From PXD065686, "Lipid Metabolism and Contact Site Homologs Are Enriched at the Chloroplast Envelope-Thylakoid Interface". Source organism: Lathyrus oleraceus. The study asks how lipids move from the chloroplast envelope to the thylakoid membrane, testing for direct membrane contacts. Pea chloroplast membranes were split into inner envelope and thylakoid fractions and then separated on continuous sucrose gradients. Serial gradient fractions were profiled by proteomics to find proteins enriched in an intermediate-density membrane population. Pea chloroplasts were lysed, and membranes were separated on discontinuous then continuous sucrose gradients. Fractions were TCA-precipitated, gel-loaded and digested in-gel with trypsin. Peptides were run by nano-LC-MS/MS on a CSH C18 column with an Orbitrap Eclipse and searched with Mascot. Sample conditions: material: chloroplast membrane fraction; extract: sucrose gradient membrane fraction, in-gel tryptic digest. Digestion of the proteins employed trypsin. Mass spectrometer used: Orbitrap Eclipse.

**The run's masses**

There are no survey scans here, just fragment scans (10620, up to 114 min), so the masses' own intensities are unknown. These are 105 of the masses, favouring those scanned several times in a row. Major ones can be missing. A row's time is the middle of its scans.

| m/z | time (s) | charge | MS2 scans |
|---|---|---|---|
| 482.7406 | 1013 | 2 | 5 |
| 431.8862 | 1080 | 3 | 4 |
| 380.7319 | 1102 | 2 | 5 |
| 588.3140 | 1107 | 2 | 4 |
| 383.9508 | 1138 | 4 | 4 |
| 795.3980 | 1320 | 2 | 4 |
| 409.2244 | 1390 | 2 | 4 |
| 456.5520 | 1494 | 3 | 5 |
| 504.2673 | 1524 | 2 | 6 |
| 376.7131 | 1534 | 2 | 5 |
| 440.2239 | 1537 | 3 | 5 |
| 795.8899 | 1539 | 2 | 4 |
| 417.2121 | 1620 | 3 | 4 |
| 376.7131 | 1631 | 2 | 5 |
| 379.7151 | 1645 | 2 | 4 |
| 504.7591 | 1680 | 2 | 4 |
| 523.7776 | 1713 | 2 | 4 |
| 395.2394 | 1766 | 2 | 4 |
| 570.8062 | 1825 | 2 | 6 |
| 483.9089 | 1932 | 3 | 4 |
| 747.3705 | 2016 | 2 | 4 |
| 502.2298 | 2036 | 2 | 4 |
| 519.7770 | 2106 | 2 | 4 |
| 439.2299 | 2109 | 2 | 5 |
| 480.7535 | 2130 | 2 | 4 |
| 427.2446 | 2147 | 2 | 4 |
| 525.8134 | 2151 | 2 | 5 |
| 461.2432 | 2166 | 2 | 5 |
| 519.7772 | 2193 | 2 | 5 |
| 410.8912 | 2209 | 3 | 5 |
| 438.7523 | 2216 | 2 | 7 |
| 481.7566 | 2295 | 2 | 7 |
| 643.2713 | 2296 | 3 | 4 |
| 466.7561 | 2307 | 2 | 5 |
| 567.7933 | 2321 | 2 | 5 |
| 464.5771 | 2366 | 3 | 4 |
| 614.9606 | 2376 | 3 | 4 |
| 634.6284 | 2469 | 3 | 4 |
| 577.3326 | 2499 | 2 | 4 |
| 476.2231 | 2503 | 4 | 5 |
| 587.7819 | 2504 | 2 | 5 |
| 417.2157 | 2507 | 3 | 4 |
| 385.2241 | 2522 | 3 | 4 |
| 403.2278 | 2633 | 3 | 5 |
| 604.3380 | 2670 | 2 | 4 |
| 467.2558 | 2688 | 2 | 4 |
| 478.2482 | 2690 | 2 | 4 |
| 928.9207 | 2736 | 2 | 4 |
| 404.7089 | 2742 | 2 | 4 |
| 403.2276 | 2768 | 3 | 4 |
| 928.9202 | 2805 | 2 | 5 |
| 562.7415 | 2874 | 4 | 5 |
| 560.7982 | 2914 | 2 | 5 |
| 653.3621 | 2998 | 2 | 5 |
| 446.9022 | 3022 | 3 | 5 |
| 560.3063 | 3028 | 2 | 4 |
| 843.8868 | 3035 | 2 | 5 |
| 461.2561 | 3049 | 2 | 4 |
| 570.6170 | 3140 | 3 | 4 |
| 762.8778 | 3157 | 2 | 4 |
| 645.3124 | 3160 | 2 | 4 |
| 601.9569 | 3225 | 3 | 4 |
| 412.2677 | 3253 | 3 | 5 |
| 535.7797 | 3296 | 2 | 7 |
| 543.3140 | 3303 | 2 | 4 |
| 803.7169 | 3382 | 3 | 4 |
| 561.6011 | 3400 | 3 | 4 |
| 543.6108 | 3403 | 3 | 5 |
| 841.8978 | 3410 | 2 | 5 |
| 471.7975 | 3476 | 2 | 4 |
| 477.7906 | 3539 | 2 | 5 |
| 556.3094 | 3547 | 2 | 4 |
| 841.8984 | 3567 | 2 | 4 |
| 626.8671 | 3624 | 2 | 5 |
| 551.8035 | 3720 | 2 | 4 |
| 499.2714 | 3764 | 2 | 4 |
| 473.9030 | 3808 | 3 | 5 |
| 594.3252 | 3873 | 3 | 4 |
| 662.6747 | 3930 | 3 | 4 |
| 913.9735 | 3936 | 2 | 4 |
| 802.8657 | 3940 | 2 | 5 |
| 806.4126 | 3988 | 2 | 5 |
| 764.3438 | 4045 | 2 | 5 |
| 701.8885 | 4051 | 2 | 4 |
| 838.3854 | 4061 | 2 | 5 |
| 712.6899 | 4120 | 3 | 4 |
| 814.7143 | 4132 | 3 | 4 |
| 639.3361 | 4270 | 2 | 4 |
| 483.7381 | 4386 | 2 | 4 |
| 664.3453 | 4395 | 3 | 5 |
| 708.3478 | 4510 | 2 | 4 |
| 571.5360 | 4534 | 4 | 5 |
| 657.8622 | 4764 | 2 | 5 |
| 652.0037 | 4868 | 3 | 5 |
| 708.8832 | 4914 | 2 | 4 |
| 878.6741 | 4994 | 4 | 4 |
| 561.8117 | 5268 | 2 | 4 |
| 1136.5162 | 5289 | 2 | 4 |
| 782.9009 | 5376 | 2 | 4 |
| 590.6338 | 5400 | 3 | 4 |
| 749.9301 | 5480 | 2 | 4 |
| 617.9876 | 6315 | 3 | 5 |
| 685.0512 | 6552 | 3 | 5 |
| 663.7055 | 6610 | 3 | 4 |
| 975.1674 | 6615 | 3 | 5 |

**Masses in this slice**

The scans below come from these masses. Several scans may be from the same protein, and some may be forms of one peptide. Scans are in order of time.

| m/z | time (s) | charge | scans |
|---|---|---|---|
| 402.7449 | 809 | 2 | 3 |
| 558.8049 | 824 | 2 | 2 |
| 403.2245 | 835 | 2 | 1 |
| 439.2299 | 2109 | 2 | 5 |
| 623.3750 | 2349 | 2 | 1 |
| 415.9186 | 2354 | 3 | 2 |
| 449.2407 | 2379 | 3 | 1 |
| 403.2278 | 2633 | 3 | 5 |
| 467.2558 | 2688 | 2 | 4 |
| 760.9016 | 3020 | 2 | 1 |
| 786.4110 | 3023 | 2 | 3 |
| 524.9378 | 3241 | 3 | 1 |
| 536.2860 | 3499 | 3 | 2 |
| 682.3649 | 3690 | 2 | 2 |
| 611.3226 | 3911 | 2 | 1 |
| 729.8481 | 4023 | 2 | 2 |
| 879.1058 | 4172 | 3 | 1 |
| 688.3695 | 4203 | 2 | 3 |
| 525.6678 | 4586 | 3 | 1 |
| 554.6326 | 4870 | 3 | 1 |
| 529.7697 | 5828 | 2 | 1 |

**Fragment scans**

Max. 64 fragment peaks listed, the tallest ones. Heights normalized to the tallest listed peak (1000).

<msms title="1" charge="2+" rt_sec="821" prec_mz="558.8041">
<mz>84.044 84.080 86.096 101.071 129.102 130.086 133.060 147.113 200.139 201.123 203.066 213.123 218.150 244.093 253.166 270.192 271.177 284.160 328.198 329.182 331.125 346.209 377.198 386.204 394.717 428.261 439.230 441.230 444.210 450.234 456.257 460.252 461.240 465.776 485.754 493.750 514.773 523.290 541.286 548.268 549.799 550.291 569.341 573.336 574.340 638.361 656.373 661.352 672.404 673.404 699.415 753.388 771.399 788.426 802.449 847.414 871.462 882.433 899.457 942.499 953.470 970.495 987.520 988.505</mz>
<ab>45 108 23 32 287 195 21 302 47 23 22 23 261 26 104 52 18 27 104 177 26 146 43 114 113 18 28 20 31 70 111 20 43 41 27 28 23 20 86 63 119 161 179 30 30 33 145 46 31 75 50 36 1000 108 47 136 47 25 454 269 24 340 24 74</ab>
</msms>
Ion assignments: 147.113 is y1; 218.150 is y2; 346.209 is y3; 461.240 is y4; 548.268 is y5; 661.352 is y6; 847.414 is y8; 270.192 is b2; 456.257 is b4; 569.341 is b5; 656.373 is b6; 771.399 is b7; 386.204 is b7^2; 899.457 is b8; 450.234 is b8^2; 970.495 is b9; 485.754 is b9^2; 129.102 is y1-H2O; 130.086 is y1-NH3; 200.139 is y2-H2O; 201.123 is y2-NH3; 328.198 is y3-H2O; 329.182 is y3-NH3; 444.210 is y4-NH3; 493.750 is y9-NH3^2; 253.166 is b2-NH3; 439.230 is b4-NH3; 638.361 is b6-H2O; 753.388 is b7-H2O; 377.198 is b7-H2O^2; 882.433 is b8-NH3; 441.230 is b8-H2O^2; 953.470 is b9-NH3; 428.261 is a4; 871.462 is a8; 942.499 is a9; 549.799 is precursor-H2O^2; 550.291 is precursor-NH3^2; 203.066 is int. SD; 244.093 is int. DQ; 331.125 is int. SDQ; 84.044 is imm E-H2O; 84.080 is imm K-NH3; 86.096 is imm L/I; 101.071 is imm Q
Proposed sequence: LRGEISDQAK
Probability correct: 0.99
Competing matches: none in contention
Protein: Peptidase S49 domain-containing protein (KIW84_010733, A0A9D4YPC1)

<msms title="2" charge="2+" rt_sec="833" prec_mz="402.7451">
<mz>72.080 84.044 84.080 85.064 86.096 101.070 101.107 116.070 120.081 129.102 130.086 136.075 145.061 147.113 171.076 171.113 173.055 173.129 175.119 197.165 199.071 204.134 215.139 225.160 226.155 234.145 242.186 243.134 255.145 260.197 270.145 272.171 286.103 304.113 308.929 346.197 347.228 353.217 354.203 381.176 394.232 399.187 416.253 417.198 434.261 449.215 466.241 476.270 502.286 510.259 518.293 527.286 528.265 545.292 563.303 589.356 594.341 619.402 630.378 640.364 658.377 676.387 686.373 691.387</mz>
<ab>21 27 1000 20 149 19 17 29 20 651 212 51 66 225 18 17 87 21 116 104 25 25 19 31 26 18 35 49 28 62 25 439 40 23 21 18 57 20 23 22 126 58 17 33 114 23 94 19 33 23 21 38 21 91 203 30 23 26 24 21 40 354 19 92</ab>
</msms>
Ion assignments: 147.113 is y1; 260.197 is y2; 347.228 is y3; 434.261 is y4; 563.303 is y5; 676.387 is y6; 242.186 is b2; 545.292 is b5; 658.377 is b6; 129.102 is y1-H2O; 130.086 is y1-NH3; 416.253 is y4-H2O; 225.160 is b2-NH3; 353.217 is b3-H2O; 354.203 is b3-NH3; 527.286 is b5-H2O; 528.265 is b5-NH3; 640.364 is b6-H2O; 101.107 is a1; 630.378 is a6; 394.232 is precursor-NH3^2; 286.103 is int. ESS-H2O; 304.113 is int. ESS; 417.198 is int. LESS; 84.044 is imm E-H2O; 84.080 is imm K-NH3; 86.096 is imm L/I
Proposed sequence: KLESSLK
Probability correct: 0.99
Competing matches: none in contention
Protein: Photosystem I reaction center subunit III (KIW84_014646, A0A9D5BNZ7)

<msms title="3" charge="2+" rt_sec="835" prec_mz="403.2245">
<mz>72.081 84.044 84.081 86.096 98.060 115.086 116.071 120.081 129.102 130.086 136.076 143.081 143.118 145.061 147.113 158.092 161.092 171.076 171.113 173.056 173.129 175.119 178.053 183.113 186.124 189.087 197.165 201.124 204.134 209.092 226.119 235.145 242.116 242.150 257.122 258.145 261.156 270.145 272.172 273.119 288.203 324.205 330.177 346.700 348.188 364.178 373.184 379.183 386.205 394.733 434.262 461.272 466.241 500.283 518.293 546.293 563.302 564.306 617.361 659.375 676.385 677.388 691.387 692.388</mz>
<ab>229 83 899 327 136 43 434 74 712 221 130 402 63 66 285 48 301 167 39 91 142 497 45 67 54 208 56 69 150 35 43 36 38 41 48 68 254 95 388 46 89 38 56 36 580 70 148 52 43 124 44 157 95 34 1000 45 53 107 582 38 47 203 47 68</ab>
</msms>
Ion assignments: 147.113 is y1; 204.134 is y2; 261.156 is y3; 348.188 is y4; 461.272 is y5; 518.293 is y6; 617.361 is y7; 189.087 is b2; 129.102 is y1-H2O; 130.086 is y1-NH3; 186.124 is y2-H2O; 330.177 is y4-H2O; 500.283 is y6-H2O; 171.076 is b2-H2O; 270.145 is b3-H2O; 161.092 is a2; 143.118 is int. GI-CO; 145.061 is int. SG; 171.113 is int. GI; 173.129 is int. TV-CO; 183.113 is int. TV-H2O; 201.124 is int. TV; 258.145 is int. TVG; 72.081 is imm V; 84.081 is imm K-NH3; 86.096 is imm L/I
Proposed sequence: STVGISGGK
Probability correct: 0.99
Competing matches: none in contention
Protein: Peptidase S49 domain-containing protein (KIW84_010733, A0A9D4YPC1)

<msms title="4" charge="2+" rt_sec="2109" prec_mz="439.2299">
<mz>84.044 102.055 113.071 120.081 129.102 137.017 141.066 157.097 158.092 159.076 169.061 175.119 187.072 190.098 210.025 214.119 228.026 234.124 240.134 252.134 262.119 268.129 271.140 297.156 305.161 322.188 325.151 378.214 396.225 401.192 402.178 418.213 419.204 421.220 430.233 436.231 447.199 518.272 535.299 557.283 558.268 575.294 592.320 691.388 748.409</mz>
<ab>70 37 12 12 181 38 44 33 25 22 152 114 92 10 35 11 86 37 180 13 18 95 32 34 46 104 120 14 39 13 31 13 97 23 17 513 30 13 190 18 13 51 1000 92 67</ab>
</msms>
Ion assignments: none
Proposed sequence: unknown
Seems to contain ions of: QGVGVNFR, charge 2, m/z 438.74; its peaks: 175.119 is y1; 322.188 is y2; 436.231 is y3; 535.299 is y4; 592.320 is y5; 691.388 is y6; 748.409 is y7

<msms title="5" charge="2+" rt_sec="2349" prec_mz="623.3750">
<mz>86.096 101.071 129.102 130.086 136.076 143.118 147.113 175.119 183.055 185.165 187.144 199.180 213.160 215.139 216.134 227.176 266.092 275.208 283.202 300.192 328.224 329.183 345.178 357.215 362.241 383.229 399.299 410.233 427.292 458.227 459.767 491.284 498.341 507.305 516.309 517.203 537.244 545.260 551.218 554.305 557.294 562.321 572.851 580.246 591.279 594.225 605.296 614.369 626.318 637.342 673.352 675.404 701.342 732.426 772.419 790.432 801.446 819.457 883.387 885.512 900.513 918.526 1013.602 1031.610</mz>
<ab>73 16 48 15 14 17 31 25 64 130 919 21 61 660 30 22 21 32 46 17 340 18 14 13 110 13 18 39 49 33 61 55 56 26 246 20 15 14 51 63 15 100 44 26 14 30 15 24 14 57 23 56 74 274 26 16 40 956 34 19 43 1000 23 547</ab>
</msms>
Ion assignments: 147.113 is y1; 275.208 is y2; 362.241 is y3; 491.284 is y4; 562.321 is y5; 675.404 is y6; 732.426 is y7; 819.457 is y8; 410.233 is y8^2; 918.526 is y9; 459.767 is y9^2; 1031.610 is y10; 516.309 is y10^2; 572.851 is y11^2; 215.139 is b2; 328.224 is b3; 427.292 is b4; 129.102 is y1-H2O; 130.086 is y1-NH3; 801.446 is y8-H2O; 900.513 is y9-H2O; 1013.602 is y10-H2O; 507.305 is y10-H2O^2; 187.144 is a2; 399.299 is a4; 614.369 is precursor-H2O^2; 185.165 is int. IV-CO; 199.180 is int. LI-CO; 213.160 is int. IV; 216.134 is int. SK; 227.176 is int. LI; 300.192 is int. IVS; 329.183 is int. SGLA; 345.178 is int. ESK; 357.215 is int. IVSG; 86.096 is imm L/I
Proposed sequence: TLIVSGLAESKK
Probability correct: 0.99
Competing matches: none in contention
Protein: peptidylprolyl isomerase (KIW84_011487, A0A9D5BF26)

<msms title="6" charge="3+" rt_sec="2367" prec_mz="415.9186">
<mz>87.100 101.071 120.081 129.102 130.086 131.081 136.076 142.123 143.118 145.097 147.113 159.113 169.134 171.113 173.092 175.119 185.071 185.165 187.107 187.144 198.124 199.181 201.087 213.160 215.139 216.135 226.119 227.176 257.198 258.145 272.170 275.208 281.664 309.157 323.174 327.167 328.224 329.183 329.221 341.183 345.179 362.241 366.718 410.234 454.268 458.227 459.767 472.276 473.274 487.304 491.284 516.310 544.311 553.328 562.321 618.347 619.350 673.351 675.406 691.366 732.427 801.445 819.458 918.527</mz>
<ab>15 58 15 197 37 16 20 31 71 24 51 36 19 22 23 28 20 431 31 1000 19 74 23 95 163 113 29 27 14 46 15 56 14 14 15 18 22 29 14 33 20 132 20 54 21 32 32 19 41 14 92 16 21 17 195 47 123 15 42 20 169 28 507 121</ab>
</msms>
Same neutral mass as scan 5, in a different charge state and at about the same time. Recurring here: that scan's y5, y6, y7, y8, y8^2, y9, y9^2 and y10^2.
Ion assignments: 147.113 is y1; 275.208 is y2; 362.241 is y3; 491.284 is y4; 562.321 is y5; 281.664 is y5^2; 675.406 is y6; 732.427 is y7; 366.718 is y7^2; 819.458 is y8; 410.234 is y8^2; 918.527 is y9; 459.767 is y9^2; 516.310 is y10^2; 215.139 is b2; 328.224 is b3; 129.102 is y1-H2O; 130.086 is y1-NH3; 257.198 is y2-H2O; 473.274 is y4-H2O; 544.311 is y5-H2O; 801.445 is y8-H2O; 187.144 is a2; 143.118 is int. GL-CO; 159.113 is int. VS-CO; 171.113 is int. GL; 173.092 is int. AE-CO; 185.165 is int. IV-CO; 187.107 is int. VS; 198.124 is int. SK-H2O; 199.181 is int. LI-CO; 201.087 is int. AE; 213.160 is int. IV; 216.135 is int. SK; 227.176 is int. LI; 258.145 is int. SGL; 327.167 is int. ESK-H2O; 329.183 is int. SGLA; 345.179 is int. ESK
Proposed sequence: TLIVSGLAESKK
Probability correct: 0.99
Competing matches: none in contention
Protein: peptidylprolyl isomerase (KIW84_011487, A0A9D5BF26)

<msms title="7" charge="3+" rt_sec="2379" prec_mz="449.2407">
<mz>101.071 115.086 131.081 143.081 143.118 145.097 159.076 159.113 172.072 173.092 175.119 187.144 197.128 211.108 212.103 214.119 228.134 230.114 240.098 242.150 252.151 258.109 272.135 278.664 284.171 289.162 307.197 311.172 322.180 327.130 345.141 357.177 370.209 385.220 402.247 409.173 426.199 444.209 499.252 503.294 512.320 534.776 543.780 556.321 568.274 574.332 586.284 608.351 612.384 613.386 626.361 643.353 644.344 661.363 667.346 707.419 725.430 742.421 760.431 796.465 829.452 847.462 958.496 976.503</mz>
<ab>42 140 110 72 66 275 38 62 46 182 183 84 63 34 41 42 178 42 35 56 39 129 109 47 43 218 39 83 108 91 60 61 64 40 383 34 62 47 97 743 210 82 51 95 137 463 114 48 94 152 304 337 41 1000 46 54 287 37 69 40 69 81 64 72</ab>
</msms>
Ion assignments: 175.119 is y1; 289.162 is y2; 402.247 is y3; 503.294 is y4; 252.151 is y4^2; 574.332 is y5; 661.363 is y6; 760.431 is y7; 847.462 is y8; 976.503 is y9; 143.081 is b2; 242.150 is b3; 370.209 is b4; 499.252 is b5; 586.284 is b6; 272.135 is y2-NH3; 385.220 is y3-NH3; 556.321 is y5-H2O; 278.664 is y5-H2O^2; 643.353 is y6-H2O; 322.180 is y6-H2O^2; 742.421 is y7-H2O; 829.452 is y8-H2O; 958.496 is y9-H2O; 543.780 is y10-H2O^2; 568.274 is b6-H2O; 667.346 is b7-H2O; 115.086 is a2; 131.081 is int. SA-CO; 145.097 is int. AT-CO; 159.076 is int. SA; 173.092 is int. AT; 228.134 is int. VQ; 230.114 is int. QE-CO; 240.098 is int. QE-H2O; 258.109 is int. QE; 327.130 is int. QES-H2O; 345.141 is int. QES; 357.177 is int. VQE; 444.209 is int. VQES; 101.071 is imm Q
Proposed sequence: AAVQESVSATLNR
Probability correct: 0.99
Competing matches: none in contention
Protein: Photosynthesis system II assembly factor Ycf48/Hcf136-like domain-containing protein (KIW84_074030, A0A9D4ZY36)

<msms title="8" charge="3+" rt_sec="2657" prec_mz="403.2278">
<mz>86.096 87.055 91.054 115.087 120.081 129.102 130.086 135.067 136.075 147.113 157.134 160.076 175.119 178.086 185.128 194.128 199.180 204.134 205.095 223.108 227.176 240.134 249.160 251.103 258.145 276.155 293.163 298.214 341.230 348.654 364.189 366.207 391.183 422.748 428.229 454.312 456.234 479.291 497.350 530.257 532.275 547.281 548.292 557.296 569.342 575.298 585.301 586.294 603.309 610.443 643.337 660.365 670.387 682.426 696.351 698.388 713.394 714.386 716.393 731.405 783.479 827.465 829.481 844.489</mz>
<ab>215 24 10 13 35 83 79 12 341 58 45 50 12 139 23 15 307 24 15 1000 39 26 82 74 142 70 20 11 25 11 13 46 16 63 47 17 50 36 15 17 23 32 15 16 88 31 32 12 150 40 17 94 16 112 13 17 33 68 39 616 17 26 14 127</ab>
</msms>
Ion assignments: 147.113 is y1; 276.155 is y2; 391.183 is y3; 547.281 is y4; 660.365 is y5; 731.405 is y6; 366.207 is y6^2; 844.489 is y7; 422.748 is y7^2; 479.291 is y8^2; 251.103 is b2; 364.189 is b3; 129.102 is y1-H2O; 130.086 is y1-NH3; 258.145 is y2-H2O; 530.257 is y4-NH3; 643.337 is y5-NH3; 713.394 is y6-H2O; 714.386 is y6-NH3; 827.465 is y7-NH3; 223.108 is a2; 157.134 is int. IA-CO; 185.128 is int. IA; 199.180 is int. LI-CO; 227.176 is int. LI; 298.214 is int. LIA; 341.230 is int. AIR; 454.312 is int. IAIR; 86.096 is imm L/I; 136.075 is imm Y
Proposed sequence: SYLIAIRDEK
Probability correct: 0.99
Competing matches: none in contention
Protein: Photosystem I reaction center subunit III (KIW84_014646, A0A9D5BNZ7)

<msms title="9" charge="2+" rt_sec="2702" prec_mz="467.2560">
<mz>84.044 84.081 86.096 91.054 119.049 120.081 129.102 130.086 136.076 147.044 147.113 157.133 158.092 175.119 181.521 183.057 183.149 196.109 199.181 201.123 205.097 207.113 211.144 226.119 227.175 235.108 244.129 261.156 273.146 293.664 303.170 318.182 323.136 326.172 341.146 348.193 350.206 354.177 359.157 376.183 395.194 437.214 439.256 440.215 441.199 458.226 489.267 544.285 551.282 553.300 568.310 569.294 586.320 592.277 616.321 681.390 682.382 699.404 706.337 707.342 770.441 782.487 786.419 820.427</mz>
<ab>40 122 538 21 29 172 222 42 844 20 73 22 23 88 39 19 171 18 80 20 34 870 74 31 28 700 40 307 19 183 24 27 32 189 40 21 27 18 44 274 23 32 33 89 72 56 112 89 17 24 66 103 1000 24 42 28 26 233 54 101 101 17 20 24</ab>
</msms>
Ion assignments: 147.113 is y1; 261.156 is y2; 376.183 is y3; 489.267 is y4; 586.320 is y5; 293.664 is y5^2; 699.404 is y6; 350.206 is y6^2; 770.441 is y7; 235.108 is b2; 348.193 is b3; 129.102 is y1-H2O; 130.086 is y1-NH3; 244.129 is y2-NH3; 359.157 is y3-NH3; 568.310 is y5-H2O; 569.294 is y5-NH3; 681.390 is y6-H2O; 682.382 is y6-NH3; 207.113 is a2; 183.149 is int. LP-CO; 211.144 is int. LP; 326.172 is int. PID; 439.256 is int. LPID; 440.215 is int. PIDN; 84.081 is imm K-NH3; 86.096 is imm L/I; 136.076 is imm Y
Proposed sequence: YALPIDNK
Probability correct: 0.99
Competing matches: none in contention
Protein: peptidylprolyl isomerase (KIW84_011487, A0A9D5BF26)

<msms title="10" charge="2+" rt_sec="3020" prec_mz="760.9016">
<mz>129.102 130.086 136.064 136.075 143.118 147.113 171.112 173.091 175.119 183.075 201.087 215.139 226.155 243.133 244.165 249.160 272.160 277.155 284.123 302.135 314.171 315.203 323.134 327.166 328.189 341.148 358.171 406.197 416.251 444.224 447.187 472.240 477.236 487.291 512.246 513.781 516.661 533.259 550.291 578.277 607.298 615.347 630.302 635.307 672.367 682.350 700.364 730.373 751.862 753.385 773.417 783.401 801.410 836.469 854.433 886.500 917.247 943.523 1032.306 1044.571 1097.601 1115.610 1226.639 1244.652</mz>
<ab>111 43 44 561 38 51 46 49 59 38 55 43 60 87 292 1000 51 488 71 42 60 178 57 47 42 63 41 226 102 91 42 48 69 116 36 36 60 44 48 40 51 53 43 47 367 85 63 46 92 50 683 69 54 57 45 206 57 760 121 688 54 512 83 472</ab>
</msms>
Ion assignments: 147.113 is y1; 244.165 is y2; 315.203 is y3; 416.251 is y4; 487.291 is y5; 615.347 is y6; 672.367 is y7; 773.417 is y8; 886.500 is y9; 943.523 is y10; 1044.571 is y11; 1115.610 is y12; 1244.652 is y13; 277.155 is b2; 406.197 is b3; 477.236 is b4; 578.277 is b5; 635.307 is b6; 129.102 is y1-H2O; 130.086 is y1-NH3; 226.155 is y2-H2O; 513.781 is y11-H2O^2; 1097.601 is y12-H2O; 1226.639 is y13-H2O; 730.373 is b7-H2O; 249.160 is a2; 550.291 is a5; 143.118 is int. GL-CO; 171.112 is int. GL; 173.091 is int. AT; 183.075 is int. EA-H2O; 201.087 is int. EA; 215.139 is int. LT; 243.133 is int. LE; 272.160 is int. TGL; 284.123 is int. EAT-H2O; 302.135 is int. EAT; 314.171 is int. LEA; 358.171 is int. TGQA; 136.075 is imm Y
Proposed sequence: YLEATGLTGQATAPK
Probability correct: 0.99
Competing matches: none in contention
Protein: ABC1 atypical kinase-like domain-containing protein (KIW84_021987, A0A9D4YD93)

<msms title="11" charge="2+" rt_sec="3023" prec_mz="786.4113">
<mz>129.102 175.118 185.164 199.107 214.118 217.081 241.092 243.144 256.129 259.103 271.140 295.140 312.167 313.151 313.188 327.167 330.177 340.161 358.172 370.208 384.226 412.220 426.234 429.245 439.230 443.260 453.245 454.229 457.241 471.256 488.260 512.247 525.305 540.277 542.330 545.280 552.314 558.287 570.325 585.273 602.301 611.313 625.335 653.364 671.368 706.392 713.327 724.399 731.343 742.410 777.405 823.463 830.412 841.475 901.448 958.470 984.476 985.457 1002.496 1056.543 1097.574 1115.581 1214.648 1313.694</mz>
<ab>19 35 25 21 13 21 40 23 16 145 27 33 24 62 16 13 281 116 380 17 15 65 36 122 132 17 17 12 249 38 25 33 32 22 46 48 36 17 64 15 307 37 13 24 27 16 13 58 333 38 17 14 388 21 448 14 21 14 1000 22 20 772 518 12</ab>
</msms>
Ion assignments: 175.118 is y1; 488.260 is y5; 545.280 is y6; 602.301 is y7; 731.343 is y8; 830.412 is y9; 901.448 is y10; 1002.496 is y11; 1115.581 is y12; 1214.648 is y13; 259.103 is b4; 358.172 is b5; 457.241 is b6; 570.325 is b7; 671.368 is b8; 742.410 is b9; 841.475 is b10; 585.273 is y7-NH3; 713.327 is y8-H2O; 1097.574 is y12-H2O; 241.092 is b4-H2O; 340.161 is b5-H2O; 439.230 is b6-H2O; 552.314 is b7-H2O; 653.364 is b8-H2O; 724.399 is b9-H2O; 823.463 is b10-H2O; 330.177 is a5; 429.245 is a6; 542.330 is a7; 777.405 is precursor-H2O^2; 214.118 is int. GGV; 271.140 is int. GGGV; 313.188 is int. GGVV
Proposed sequence: SGGGVVITAVEGGGNAAR
Probability correct: 0.99
Competing matches: none in contention
Protein: Rubredoxin family protein (KIW84_025499, A0A9D4YKM3)

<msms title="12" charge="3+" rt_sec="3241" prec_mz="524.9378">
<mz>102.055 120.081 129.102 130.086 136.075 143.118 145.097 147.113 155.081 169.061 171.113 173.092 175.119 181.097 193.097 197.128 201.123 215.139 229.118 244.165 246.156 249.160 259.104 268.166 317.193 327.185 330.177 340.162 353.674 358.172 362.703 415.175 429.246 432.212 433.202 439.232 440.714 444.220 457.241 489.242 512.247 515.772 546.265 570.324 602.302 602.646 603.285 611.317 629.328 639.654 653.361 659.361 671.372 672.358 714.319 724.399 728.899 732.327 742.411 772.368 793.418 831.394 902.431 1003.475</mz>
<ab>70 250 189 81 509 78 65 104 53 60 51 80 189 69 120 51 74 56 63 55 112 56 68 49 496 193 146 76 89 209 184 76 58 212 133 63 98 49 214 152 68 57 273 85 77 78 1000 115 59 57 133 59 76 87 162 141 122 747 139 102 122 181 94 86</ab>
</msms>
Compared with scan 11, this peptide measures about 0.98 Da heavier. Recurring here: scan 11's b4, b5, b6, b7, b8, b9 and y1. Shifted by that mass: scan 11's y5 to 489.242, y6 to 546.265, y7 to 603.285, y8 to 732.327, y9 to 831.394.
Ion assignments: 175.119 is y1; 246.156 is y2; 317.193 is y3; 489.242 is y5; 546.265 is y6; 603.285 is y7; 732.327 is y8; 831.394 is y9; 902.431 is y10; 1003.475 is y11; 259.104 is b4; 358.172 is b5; 457.241 is b6; 570.324 is b7; 671.372 is b8; 742.411 is b9; 714.319 is y8-H2O; 340.162 is b5-H2O; 439.232 is b6-H2O; 653.361 is b8-H2O; 724.399 is b9-H2O; 330.177 is a5; 429.246 is a6; 143.118 is int. AV-CO; 145.097 is int. TA-CO; 155.081 is int. TA-H2O; 171.113 is int. AV; 173.092 is int. TA; 197.128 is int. IT-H2O; 201.123 is int. VE-CO; 215.139 is int. IT; 229.118 is int. VE; 102.055 is imm E
Proposed sequence: SGGGVVITAVEGGGN[+0.9840]AAR
Probability correct: 0.99
Competing matches: none in contention
Protein: Rubredoxin family protein (KIW84_025499, A0A9D4YKM3)

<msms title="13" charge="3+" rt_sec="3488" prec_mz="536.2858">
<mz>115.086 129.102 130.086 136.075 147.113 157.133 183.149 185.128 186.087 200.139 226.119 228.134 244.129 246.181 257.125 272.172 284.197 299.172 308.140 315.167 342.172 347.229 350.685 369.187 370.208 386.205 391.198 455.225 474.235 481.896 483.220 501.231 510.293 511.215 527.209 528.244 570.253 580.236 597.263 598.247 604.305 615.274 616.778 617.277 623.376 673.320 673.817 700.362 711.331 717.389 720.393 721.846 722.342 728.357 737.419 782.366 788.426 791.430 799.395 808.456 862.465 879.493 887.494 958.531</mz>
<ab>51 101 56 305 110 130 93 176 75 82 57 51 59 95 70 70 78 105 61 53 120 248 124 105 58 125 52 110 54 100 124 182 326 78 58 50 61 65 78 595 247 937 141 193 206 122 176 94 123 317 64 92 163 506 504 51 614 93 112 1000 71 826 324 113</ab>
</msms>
Ion assignments: 147.113 is y1; 246.181 is y2; 347.229 is y3; 510.293 is y4; 623.376 is y5; 737.419 is y6; 808.456 is y7; 879.493 is y8; 244.129 is b2; 315.167 is b3; 386.205 is b4; 501.231 is b5; 615.274 is b6; 308.140 is b6^2; 728.357 is b7; 799.395 is b8; 129.102 is y1-H2O; 130.086 is y1-NH3; 720.393 is y6-NH3; 791.430 is y7-NH3; 862.465 is y8-NH3; 226.119 is b2-H2O; 483.220 is b5-H2O; 597.263 is b6-H2O; 598.247 is b6-NH3; 711.331 is b7-NH3; 782.366 is b8-NH3; 391.198 is b8-H2O^2; 700.362 is a7; 157.133 is int. IA-CO; 185.128 is int. IA; 186.087 is int. AN; 200.139 is int. KA; 228.134 is int. NI; 257.125 is int. AAN; 299.172 is int. NIA; 370.208 is int. NIAA; 136.075 is imm Y
Proposed sequence: DKAADNIAANLYTVK
Probability correct: 0.99
Competing matches: none in contention
Protein: Photosynthesis system II assembly factor Ycf48/Hcf136-like domain-containing protein (KIW84_074030, A0A9D4ZY36)

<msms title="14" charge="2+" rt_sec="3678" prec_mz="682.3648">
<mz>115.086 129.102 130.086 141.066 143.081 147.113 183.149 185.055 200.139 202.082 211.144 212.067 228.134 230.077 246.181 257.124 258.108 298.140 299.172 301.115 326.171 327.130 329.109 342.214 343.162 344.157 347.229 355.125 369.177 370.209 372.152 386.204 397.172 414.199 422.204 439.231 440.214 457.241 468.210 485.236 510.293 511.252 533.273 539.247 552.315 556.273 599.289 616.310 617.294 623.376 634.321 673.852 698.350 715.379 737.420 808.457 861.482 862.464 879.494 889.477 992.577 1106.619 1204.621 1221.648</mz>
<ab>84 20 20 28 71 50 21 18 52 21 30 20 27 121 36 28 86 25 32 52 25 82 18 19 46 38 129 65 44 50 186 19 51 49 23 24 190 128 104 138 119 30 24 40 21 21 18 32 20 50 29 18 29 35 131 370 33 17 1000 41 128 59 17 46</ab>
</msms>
Against scan 13, this peptide measures about 243.12 Da lighter. Recurring here: scan 13's y1, y2, y3, y4, y5, y6, y7 and y8. Moved by the same mass: that scan's b4 to 143.081 (b2 here), b5 to 258.108 (b3 here), b6 to 372.152 (b4 here), b7 to 485.236 (b5 here), b8 to 556.273 (b6 here).
Ion assignments: 147.113 is y1; 246.181 is y2; 347.229 is y3; 510.293 is y4; 623.376 is y5; 737.420 is y6; 808.457 is y7; 879.494 is y8; 992.577 is y9; 1106.619 is y10; 1221.648 is y11; 143.081 is b2; 258.108 is b3; 372.152 is b4; 485.236 is b5; 556.273 is b6; 129.102 is y1-H2O; 130.086 is y1-NH3; 861.482 is y8-H2O; 862.464 is y8-NH3; 1204.621 is y11-NH3; 355.125 is b4-NH3; 468.210 is b5-NH3; 539.247 is b6-NH3; 115.086 is a2; 344.157 is a4; 457.241 is a5; 673.852 is precursor-NH3^2; 200.139 is int. NI-CO; 202.082 is int. DN-CO; 228.134 is int. NI; 230.077 is int. DN; 257.124 is int. AAN; 299.172 is int. NIA; 301.115 is int. ADN; 343.162 is int. DNI; 370.209 is int. NIAA; 414.199 is int. ADNI
Proposed sequence: AADNIAANLYTVK
Probability correct: 0.99
Competing matches: none in contention
Protein: Photosynthesis system II assembly factor Ycf48/Hcf136-like domain-containing protein (KIW84_074030, A0A9D4ZY36)

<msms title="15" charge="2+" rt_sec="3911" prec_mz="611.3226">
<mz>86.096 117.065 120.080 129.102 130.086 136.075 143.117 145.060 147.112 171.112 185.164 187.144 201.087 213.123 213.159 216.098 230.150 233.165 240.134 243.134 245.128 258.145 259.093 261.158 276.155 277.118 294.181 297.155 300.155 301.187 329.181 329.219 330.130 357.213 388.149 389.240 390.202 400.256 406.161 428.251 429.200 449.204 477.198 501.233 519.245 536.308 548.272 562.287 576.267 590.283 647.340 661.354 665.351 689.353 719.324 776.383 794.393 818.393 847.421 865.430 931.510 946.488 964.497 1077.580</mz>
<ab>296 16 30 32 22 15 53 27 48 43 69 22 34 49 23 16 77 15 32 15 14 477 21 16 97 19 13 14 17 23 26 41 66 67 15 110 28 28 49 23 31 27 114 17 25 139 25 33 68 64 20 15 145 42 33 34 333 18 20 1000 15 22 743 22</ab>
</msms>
Ion assignments: 147.112 is y1; 276.155 is y2; 389.240 is y3; 536.308 is y4; 665.351 is y5; 794.393 is y6; 865.430 is y7; 964.497 is y8; 1077.580 is y9; 145.060 is b2; 258.145 is b3; 357.213 is b4; 428.251 is b5; 946.488 is b9; 129.102 is y1-H2O; 130.086 is y1-NH3; 647.340 is y5-H2O; 776.383 is y6-H2O; 847.421 is y7-H2O; 240.134 is b3-H2O; 117.065 is a2; 230.150 is a3; 329.219 is a4; 400.256 is a5; 143.117 is int. GI-CO; 171.112 is int. GI; 185.164 is int. IV-CO; 201.087 is int. AE; 213.159 is int. IV; 233.165 is int. FI-CO; 243.134 is int. IE; 259.093 is int. EE; 261.158 is int. FI; 277.118 is int. EF; 300.155 is int. VAE; 330.130 is int. AEE; 388.149 is int. EEF-H2O; 390.202 is int. EFI; 406.161 is int. EEF; 429.200 is int. VAEE; 477.198 is int. AEEF; 519.245 is int. EEFI; 86.096 is imm L/I; 120.080 is imm F
Proposed sequence: SGIVAEEFIEK
Probability correct: 0.99
Competing matches: none in contention
Protein: Peptidase S49 domain-containing protein (KIW84_010733, A0A9D4YPC1)

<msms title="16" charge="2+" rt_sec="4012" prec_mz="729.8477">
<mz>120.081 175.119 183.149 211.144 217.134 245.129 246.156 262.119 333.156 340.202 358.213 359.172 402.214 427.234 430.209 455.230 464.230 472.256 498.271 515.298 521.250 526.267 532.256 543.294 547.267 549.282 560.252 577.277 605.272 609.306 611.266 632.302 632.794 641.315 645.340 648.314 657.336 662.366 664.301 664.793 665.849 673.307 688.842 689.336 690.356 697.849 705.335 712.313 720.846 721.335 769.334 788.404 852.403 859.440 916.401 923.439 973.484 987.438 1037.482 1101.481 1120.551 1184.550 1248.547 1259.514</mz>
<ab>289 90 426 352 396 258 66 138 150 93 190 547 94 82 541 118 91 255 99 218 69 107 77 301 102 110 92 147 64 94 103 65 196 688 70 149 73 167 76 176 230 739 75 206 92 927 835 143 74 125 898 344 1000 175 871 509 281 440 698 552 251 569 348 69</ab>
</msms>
Ion assignments: 175.119 is y1; 246.156 is y2; 464.230 is y4; 611.266 is y5; 712.313 is y6; 769.334 is y7; 916.401 is y8; 987.438 is y9; 1101.481 is y10; 1248.547 is y11; 673.307 is y12^2; 211.144 is b2; 358.213 is b3; 472.256 is b4; 543.294 is b5; 690.356 is b6; 547.267 is y5-CH4SO; 648.314 is y6-CH4SO; 705.335 is y7-CH4SO; 852.403 is y8-CH4SO; 923.439 is y9-CH4SO; 1037.482 is y10-CH4SO; 1184.550 is y11-CH4SO; 664.301 is y12-H2O^2; 664.793 is y12-NH3^2; 340.202 is b3-H2O; 455.230 is b4-NH3; 526.267 is b5-NH3; 183.149 is a2; 515.298 is a5; 662.366 is a6; 697.849 is precursor-CH4SO^2; 720.846 is precursor-H2O^2; 721.335 is precursor-NH3^2; 333.156 is int. FNA; 359.172 is int. PFN; 430.209 is int. PFNA; 577.277 is int. PFNAF; 120.081 is imm F
Proposed sequence: LPFNAFGTM[+15.9949]AM[+15.9949]AR
Probability correct: 0.99
Competing matches: none in contention
Protein: peptidylprolyl isomerase (KIW84_011487, A0A9D5BF26)

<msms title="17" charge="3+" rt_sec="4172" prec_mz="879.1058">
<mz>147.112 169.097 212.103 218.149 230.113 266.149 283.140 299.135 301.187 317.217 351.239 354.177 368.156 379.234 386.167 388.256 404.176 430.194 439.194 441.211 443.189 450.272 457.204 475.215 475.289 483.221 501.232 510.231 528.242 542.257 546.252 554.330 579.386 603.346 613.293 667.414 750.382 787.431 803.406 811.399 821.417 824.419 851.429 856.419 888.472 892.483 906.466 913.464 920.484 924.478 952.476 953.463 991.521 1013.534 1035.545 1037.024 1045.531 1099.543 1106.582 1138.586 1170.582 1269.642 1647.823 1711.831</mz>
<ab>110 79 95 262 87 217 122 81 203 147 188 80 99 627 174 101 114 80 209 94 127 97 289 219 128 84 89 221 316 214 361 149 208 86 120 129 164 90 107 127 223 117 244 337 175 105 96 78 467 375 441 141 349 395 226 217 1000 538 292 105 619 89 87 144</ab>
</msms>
Ion assignments: 147.112 is y1; 218.149 is y2; 317.217 is y3; 388.256 is y4; 475.289 is y5; 603.346 is y6; 750.382 is y7; 851.429 is y8; 952.476 is y9; 1099.543 is y10; 1170.582 is y11; 1269.642 is y12; 1711.831 is y17; 856.419 is y17^2; 1045.531 is y21^2; 230.113 is b3; 404.176 is b5; 475.215 is b6; 546.252 is b7; 811.399 is b10; 924.478 is b11; 787.431 is y8-CH4SO; 888.472 is y9-CH4SO; 1035.545 is y10-CH4SO; 1106.582 is y11-CH4SO; 1647.823 is y17-CH4SO; 824.419 is y17-CH4SO^2; 1013.534 is y21-CH4SO^2; 1037.024 is y21-NH3^2; 212.103 is b3-H2O; 299.135 is b4-H2O; 386.167 is b5-H2O; 457.204 is b6-H2O; 528.242 is b7-H2O; 906.466 is b11-H2O; 169.097 is int. AP; 266.149 is int. APP; 379.234 is int. PPAL; 443.189 is int. PGSSN; 542.257 is int. PGSSNV
Proposed sequence: AASSSAAPPALPGSSNVAFTTM[+15.9949]QSAVAK
Probability correct: 0.99
Competing matches: none in contention
Protein: Dihydrolipoamide acetyltransferase component of pyruvate dehydrogenase complex (KIW84_066128, A0A9D4WGX6)

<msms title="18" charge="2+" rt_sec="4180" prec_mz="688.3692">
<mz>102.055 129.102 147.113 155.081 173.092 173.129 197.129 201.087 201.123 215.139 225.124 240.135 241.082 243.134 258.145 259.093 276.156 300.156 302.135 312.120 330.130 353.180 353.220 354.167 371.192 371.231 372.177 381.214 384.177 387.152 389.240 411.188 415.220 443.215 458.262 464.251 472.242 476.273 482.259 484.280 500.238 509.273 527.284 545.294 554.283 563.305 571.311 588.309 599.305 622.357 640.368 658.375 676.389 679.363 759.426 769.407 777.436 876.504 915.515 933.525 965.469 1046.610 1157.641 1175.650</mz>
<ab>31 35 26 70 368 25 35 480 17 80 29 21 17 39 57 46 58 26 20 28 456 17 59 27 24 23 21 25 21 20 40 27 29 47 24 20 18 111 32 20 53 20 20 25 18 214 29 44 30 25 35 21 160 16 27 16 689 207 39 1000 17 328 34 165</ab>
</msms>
Ion assignments: 147.113 is y1; 276.156 is y2; 389.240 is y3; 476.273 is y4; 563.305 is y5; 676.389 is y6; 777.436 is y7; 876.504 is y8; 933.525 is y9; 1046.610 is y10; 1175.650 is y11; 201.087 is b2; 330.130 is b3; 443.215 is b4; 500.238 is b5; 599.305 is b6; 129.102 is y1-H2O; 258.145 is y2-H2O; 371.231 is y3-H2O; 458.262 is y4-H2O; 545.294 is y5-H2O; 658.375 is y6-H2O; 759.426 is y7-H2O; 915.515 is y9-H2O; 1157.641 is y11-H2O; 312.120 is b3-H2O; 173.092 is a2; 302.135 is a3; 415.220 is a4; 472.242 is a5; 571.311 is a6; 679.363 is precursor-H2O^2; 173.129 is int. VT-CO; 197.129 is int. TL-H2O; 201.123 is int. VT; 215.139 is int. TL; 225.124 is int. EL-H2O; 241.082 is int. EE-H2O; 243.134 is int. EL; 259.093 is int. EE; 300.156 is int. ELG; 354.167 is int. EEL-H2O; 372.177 is int. EEL; 102.055 is imm E
Proposed sequence: AEELGVTLSSIEK
Probability correct: 0.99
Competing matches: none in contention
Protein: Uncharacterized protein (KIW84_072900, A0A9D4ZXX7)

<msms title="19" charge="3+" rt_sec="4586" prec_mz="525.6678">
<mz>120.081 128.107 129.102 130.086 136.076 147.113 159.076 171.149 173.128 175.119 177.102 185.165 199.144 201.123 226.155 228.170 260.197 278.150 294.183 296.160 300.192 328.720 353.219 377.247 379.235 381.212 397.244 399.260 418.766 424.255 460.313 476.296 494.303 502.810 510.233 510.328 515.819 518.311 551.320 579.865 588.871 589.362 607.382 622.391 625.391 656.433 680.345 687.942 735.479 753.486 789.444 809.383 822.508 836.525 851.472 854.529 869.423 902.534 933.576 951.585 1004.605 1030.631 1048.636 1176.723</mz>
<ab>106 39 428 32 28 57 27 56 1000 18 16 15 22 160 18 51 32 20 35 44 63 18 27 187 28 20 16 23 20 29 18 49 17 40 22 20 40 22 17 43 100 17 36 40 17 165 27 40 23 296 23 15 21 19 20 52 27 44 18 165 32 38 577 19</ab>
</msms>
Ion assignments: 147.113 is y1; 260.197 is y2; 460.313 is y4; 656.433 is y6; 328.720 is y6^2; 753.486 is y7; 377.247 is y7^2; 854.529 is y8; 951.585 is y9; 476.296 is y9^2; 1048.636 is y10; 588.871 is y11^2; 687.942 is y13^2; 201.123 is b2; 300.192 is b3; 399.260 is b4; 822.508 is b8; 129.102 is y1-H2O; 130.086 is y1-NH3; 735.479 is y7-H2O; 836.525 is y8-H2O; 418.766 is y8-H2O^2; 933.576 is y9-H2O; 1030.631 is y10-H2O; 515.819 is y10-H2O^2; 579.865 is y11-H2O^2; 510.328 is b5-NH3; 607.382 is b6-NH3; 902.534 is b9-NH3; 173.128 is a2; 171.149 is int. VV-CO; 199.144 is int. VV; 226.155 is int. KP; 228.170 is int. VK; 278.150 is int. PPT-H2O; 294.183 is int. PPV; 296.160 is int. PPT; 381.212 is int. PPVS; 397.244 is int. PVSL; 424.255 is int. KPPT
Proposed sequence: SIVVKPPTPPVSLLK
Probability correct: 0.99
Competing matches: none in contention
Protein: Large ribosomal subunit protein uL29c (KIW84_071468, A0A9D4ZW27)

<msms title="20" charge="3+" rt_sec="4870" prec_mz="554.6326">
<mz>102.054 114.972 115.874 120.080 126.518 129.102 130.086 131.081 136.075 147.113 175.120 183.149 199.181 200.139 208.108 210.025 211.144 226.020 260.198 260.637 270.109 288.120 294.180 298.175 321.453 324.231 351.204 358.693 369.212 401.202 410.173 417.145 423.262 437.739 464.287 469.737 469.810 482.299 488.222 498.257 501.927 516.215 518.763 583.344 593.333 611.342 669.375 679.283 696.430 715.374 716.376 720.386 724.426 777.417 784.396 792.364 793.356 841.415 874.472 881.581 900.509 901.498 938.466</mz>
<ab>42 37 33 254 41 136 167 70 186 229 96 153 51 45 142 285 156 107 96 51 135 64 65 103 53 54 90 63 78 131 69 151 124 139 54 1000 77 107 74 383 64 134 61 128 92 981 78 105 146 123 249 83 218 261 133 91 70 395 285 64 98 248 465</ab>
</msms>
Ion assignments: 147.113 is y1; 260.198 is y2; 423.262 is y3; 784.396 is y6; 841.415 is y7; 938.466 is y8; 469.737 is y8^2; 211.144 is b2; 324.231 is b3; 482.299 is b5; 611.342 is b6; 724.426 is b7; 129.102 is y1-H2O; 130.086 is y1-NH3; 777.417 is y7-CH4SO; 874.472 is y8-CH4SO; 437.739 is y8-CH4SO^2; 464.287 is b5-H2O; 593.333 is b6-H2O; 183.149 is a2; 583.344 is a6; 696.430 is a7; 270.109 is int. PGD; 288.120 is int. SAE; 298.175 is int. PLS; 369.212 is int. PLSA; 401.202 is int. LSAE; 410.173 is int. M[+15.9949]VY; 417.145 is int. PGDM[+15.9949]; 498.257 is int. PLSAE; 516.215 is int. PGDM[+15.9949]V; 102.054 is imm E; 136.075 is imm Y
Proposed sequence: IPLSAELPGDM[+15.9949]VYIK
Probability correct: 0.99
Competing matches: none in contention
Protein: Photosynthesis system II assembly factor Ycf48/Hcf136-like domain-containing protein (KIW84_074030, A0A9D4ZY36)

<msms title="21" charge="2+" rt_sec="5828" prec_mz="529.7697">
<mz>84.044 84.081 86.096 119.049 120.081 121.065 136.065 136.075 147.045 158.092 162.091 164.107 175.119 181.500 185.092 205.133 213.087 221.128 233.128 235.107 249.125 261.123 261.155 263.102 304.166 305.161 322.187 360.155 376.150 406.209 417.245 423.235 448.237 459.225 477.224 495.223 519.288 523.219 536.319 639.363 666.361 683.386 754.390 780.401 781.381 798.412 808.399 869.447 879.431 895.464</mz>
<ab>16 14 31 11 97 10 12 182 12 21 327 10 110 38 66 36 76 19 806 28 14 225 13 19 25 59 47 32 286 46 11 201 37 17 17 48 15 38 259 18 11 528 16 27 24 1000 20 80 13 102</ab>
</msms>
Ion assignments: none
Proposed sequence: none found

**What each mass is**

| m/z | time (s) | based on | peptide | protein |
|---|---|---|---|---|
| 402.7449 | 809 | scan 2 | KLESSLK | Photosystem I reaction center subunit III (A0A9D5BNZ7) |
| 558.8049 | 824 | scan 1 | LRGEISDQAK | Peptidase S49 domain-containing protein (A0A9D4YPC1) |
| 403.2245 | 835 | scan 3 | STVGISGGK | Peptidase S49 domain-containing protein (A0A9D4YPC1) |
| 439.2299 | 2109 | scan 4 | unknown | - |
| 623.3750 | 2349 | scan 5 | TLIVSGLAESKK | peptidylprolyl isomerase (A0A9D5BF26) |
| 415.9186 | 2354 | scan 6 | TLIVSGLAESKK | peptidylprolyl isomerase (A0A9D5BF26) |
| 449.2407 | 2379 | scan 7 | AAVQESVSATLNR | Photosynthesis system II assembly factor Ycf48/Hcf136-like domain-containing protein (A0A9D4ZY36) |
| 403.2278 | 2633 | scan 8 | SYLIAIRDEK | Photosystem I reaction center subunit III (A0A9D5BNZ7) |
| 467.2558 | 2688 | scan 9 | YALPIDNK | peptidylprolyl isomerase (A0A9D5BF26) |
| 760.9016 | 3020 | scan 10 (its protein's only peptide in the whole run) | YLEATGLTGQATAPK | ABC1 atypical kinase-like domain-containing protein (A0A9D4YD93) (rests on one peptide) |
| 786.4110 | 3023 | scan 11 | SGGGVVITAVEGGGNAAR | Rubredoxin family protein (A0A9D4YKM3) |
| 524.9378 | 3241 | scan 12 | SGGGVVITAVEGGGN[+0.9840]AAR | Rubredoxin family protein (A0A9D4YKM3) |
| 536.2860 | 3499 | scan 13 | DKAADNIAANLYTVK | Photosynthesis system II assembly factor Ycf48/Hcf136-like domain-containing protein (A0A9D4ZY36) |
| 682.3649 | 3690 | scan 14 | AADNIAANLYTVK | Photosynthesis system II assembly factor Ycf48/Hcf136-like domain-containing protein (A0A9D4ZY36) |
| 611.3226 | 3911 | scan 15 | SGIVAEEFIEK | Peptidase S49 domain-containing protein (A0A9D4YPC1) |
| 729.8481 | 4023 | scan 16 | LPFNAFGTM[+15.9949]AM[+15.9949]AR | peptidylprolyl isomerase (A0A9D5BF26) |
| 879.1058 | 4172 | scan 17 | AASSSAAPPALPGSSNVAFTTM[+15.9949]QSAVAK | Dihydrolipoamide acetyltransferase component of pyruvate dehydrogenase complex (A0A9D4WGX6) |
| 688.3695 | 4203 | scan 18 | AEELGVTLSSIEK | Uncharacterized protein (A0A9D4ZXX7) |
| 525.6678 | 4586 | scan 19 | SIVVKPPTPPVSLLK | Large ribosomal subunit protein uL29c (A0A9D4ZW27) |
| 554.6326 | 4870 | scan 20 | IPLSAELPGDM[+15.9949]VYIK | Photosynthesis system II assembly factor Ycf48/Hcf136-like domain-containing protein (A0A9D4ZY36) |
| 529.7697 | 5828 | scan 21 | unknown | - |

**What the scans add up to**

- Scans 1, 3 and 15: 3 peptides of Peptidase S49 domain-containing protein (KIW84_010733, A0A9D4YPC1). These scans cover residues 136-145, 369-377 and 401-411 of its 680 residues.
- Scans 2 and 8: 2 peptides of Photosystem I reaction center subunit III (KIW84_014646, A0A9D5BNZ7). These scans cover residues 127-133 and 206-215 of its 257 residues.
- Scans 5, 6, 9 and 16: 3 peptides of peptidylprolyl isomerase (KIW84_011487, A0A9D5BF26). These scans cover residues 125-132, 175-186 and 365-377 of its 453 residues.
- Scans 7, 13, 14 and 20: 4 peptides of Photosynthesis system II assembly factor Ycf48/Hcf136-like domain-containing protein (KIW84_074030, A0A9D4ZY36). These scans cover residues 170-184, 212-224 and 359-373 of its 394 residues.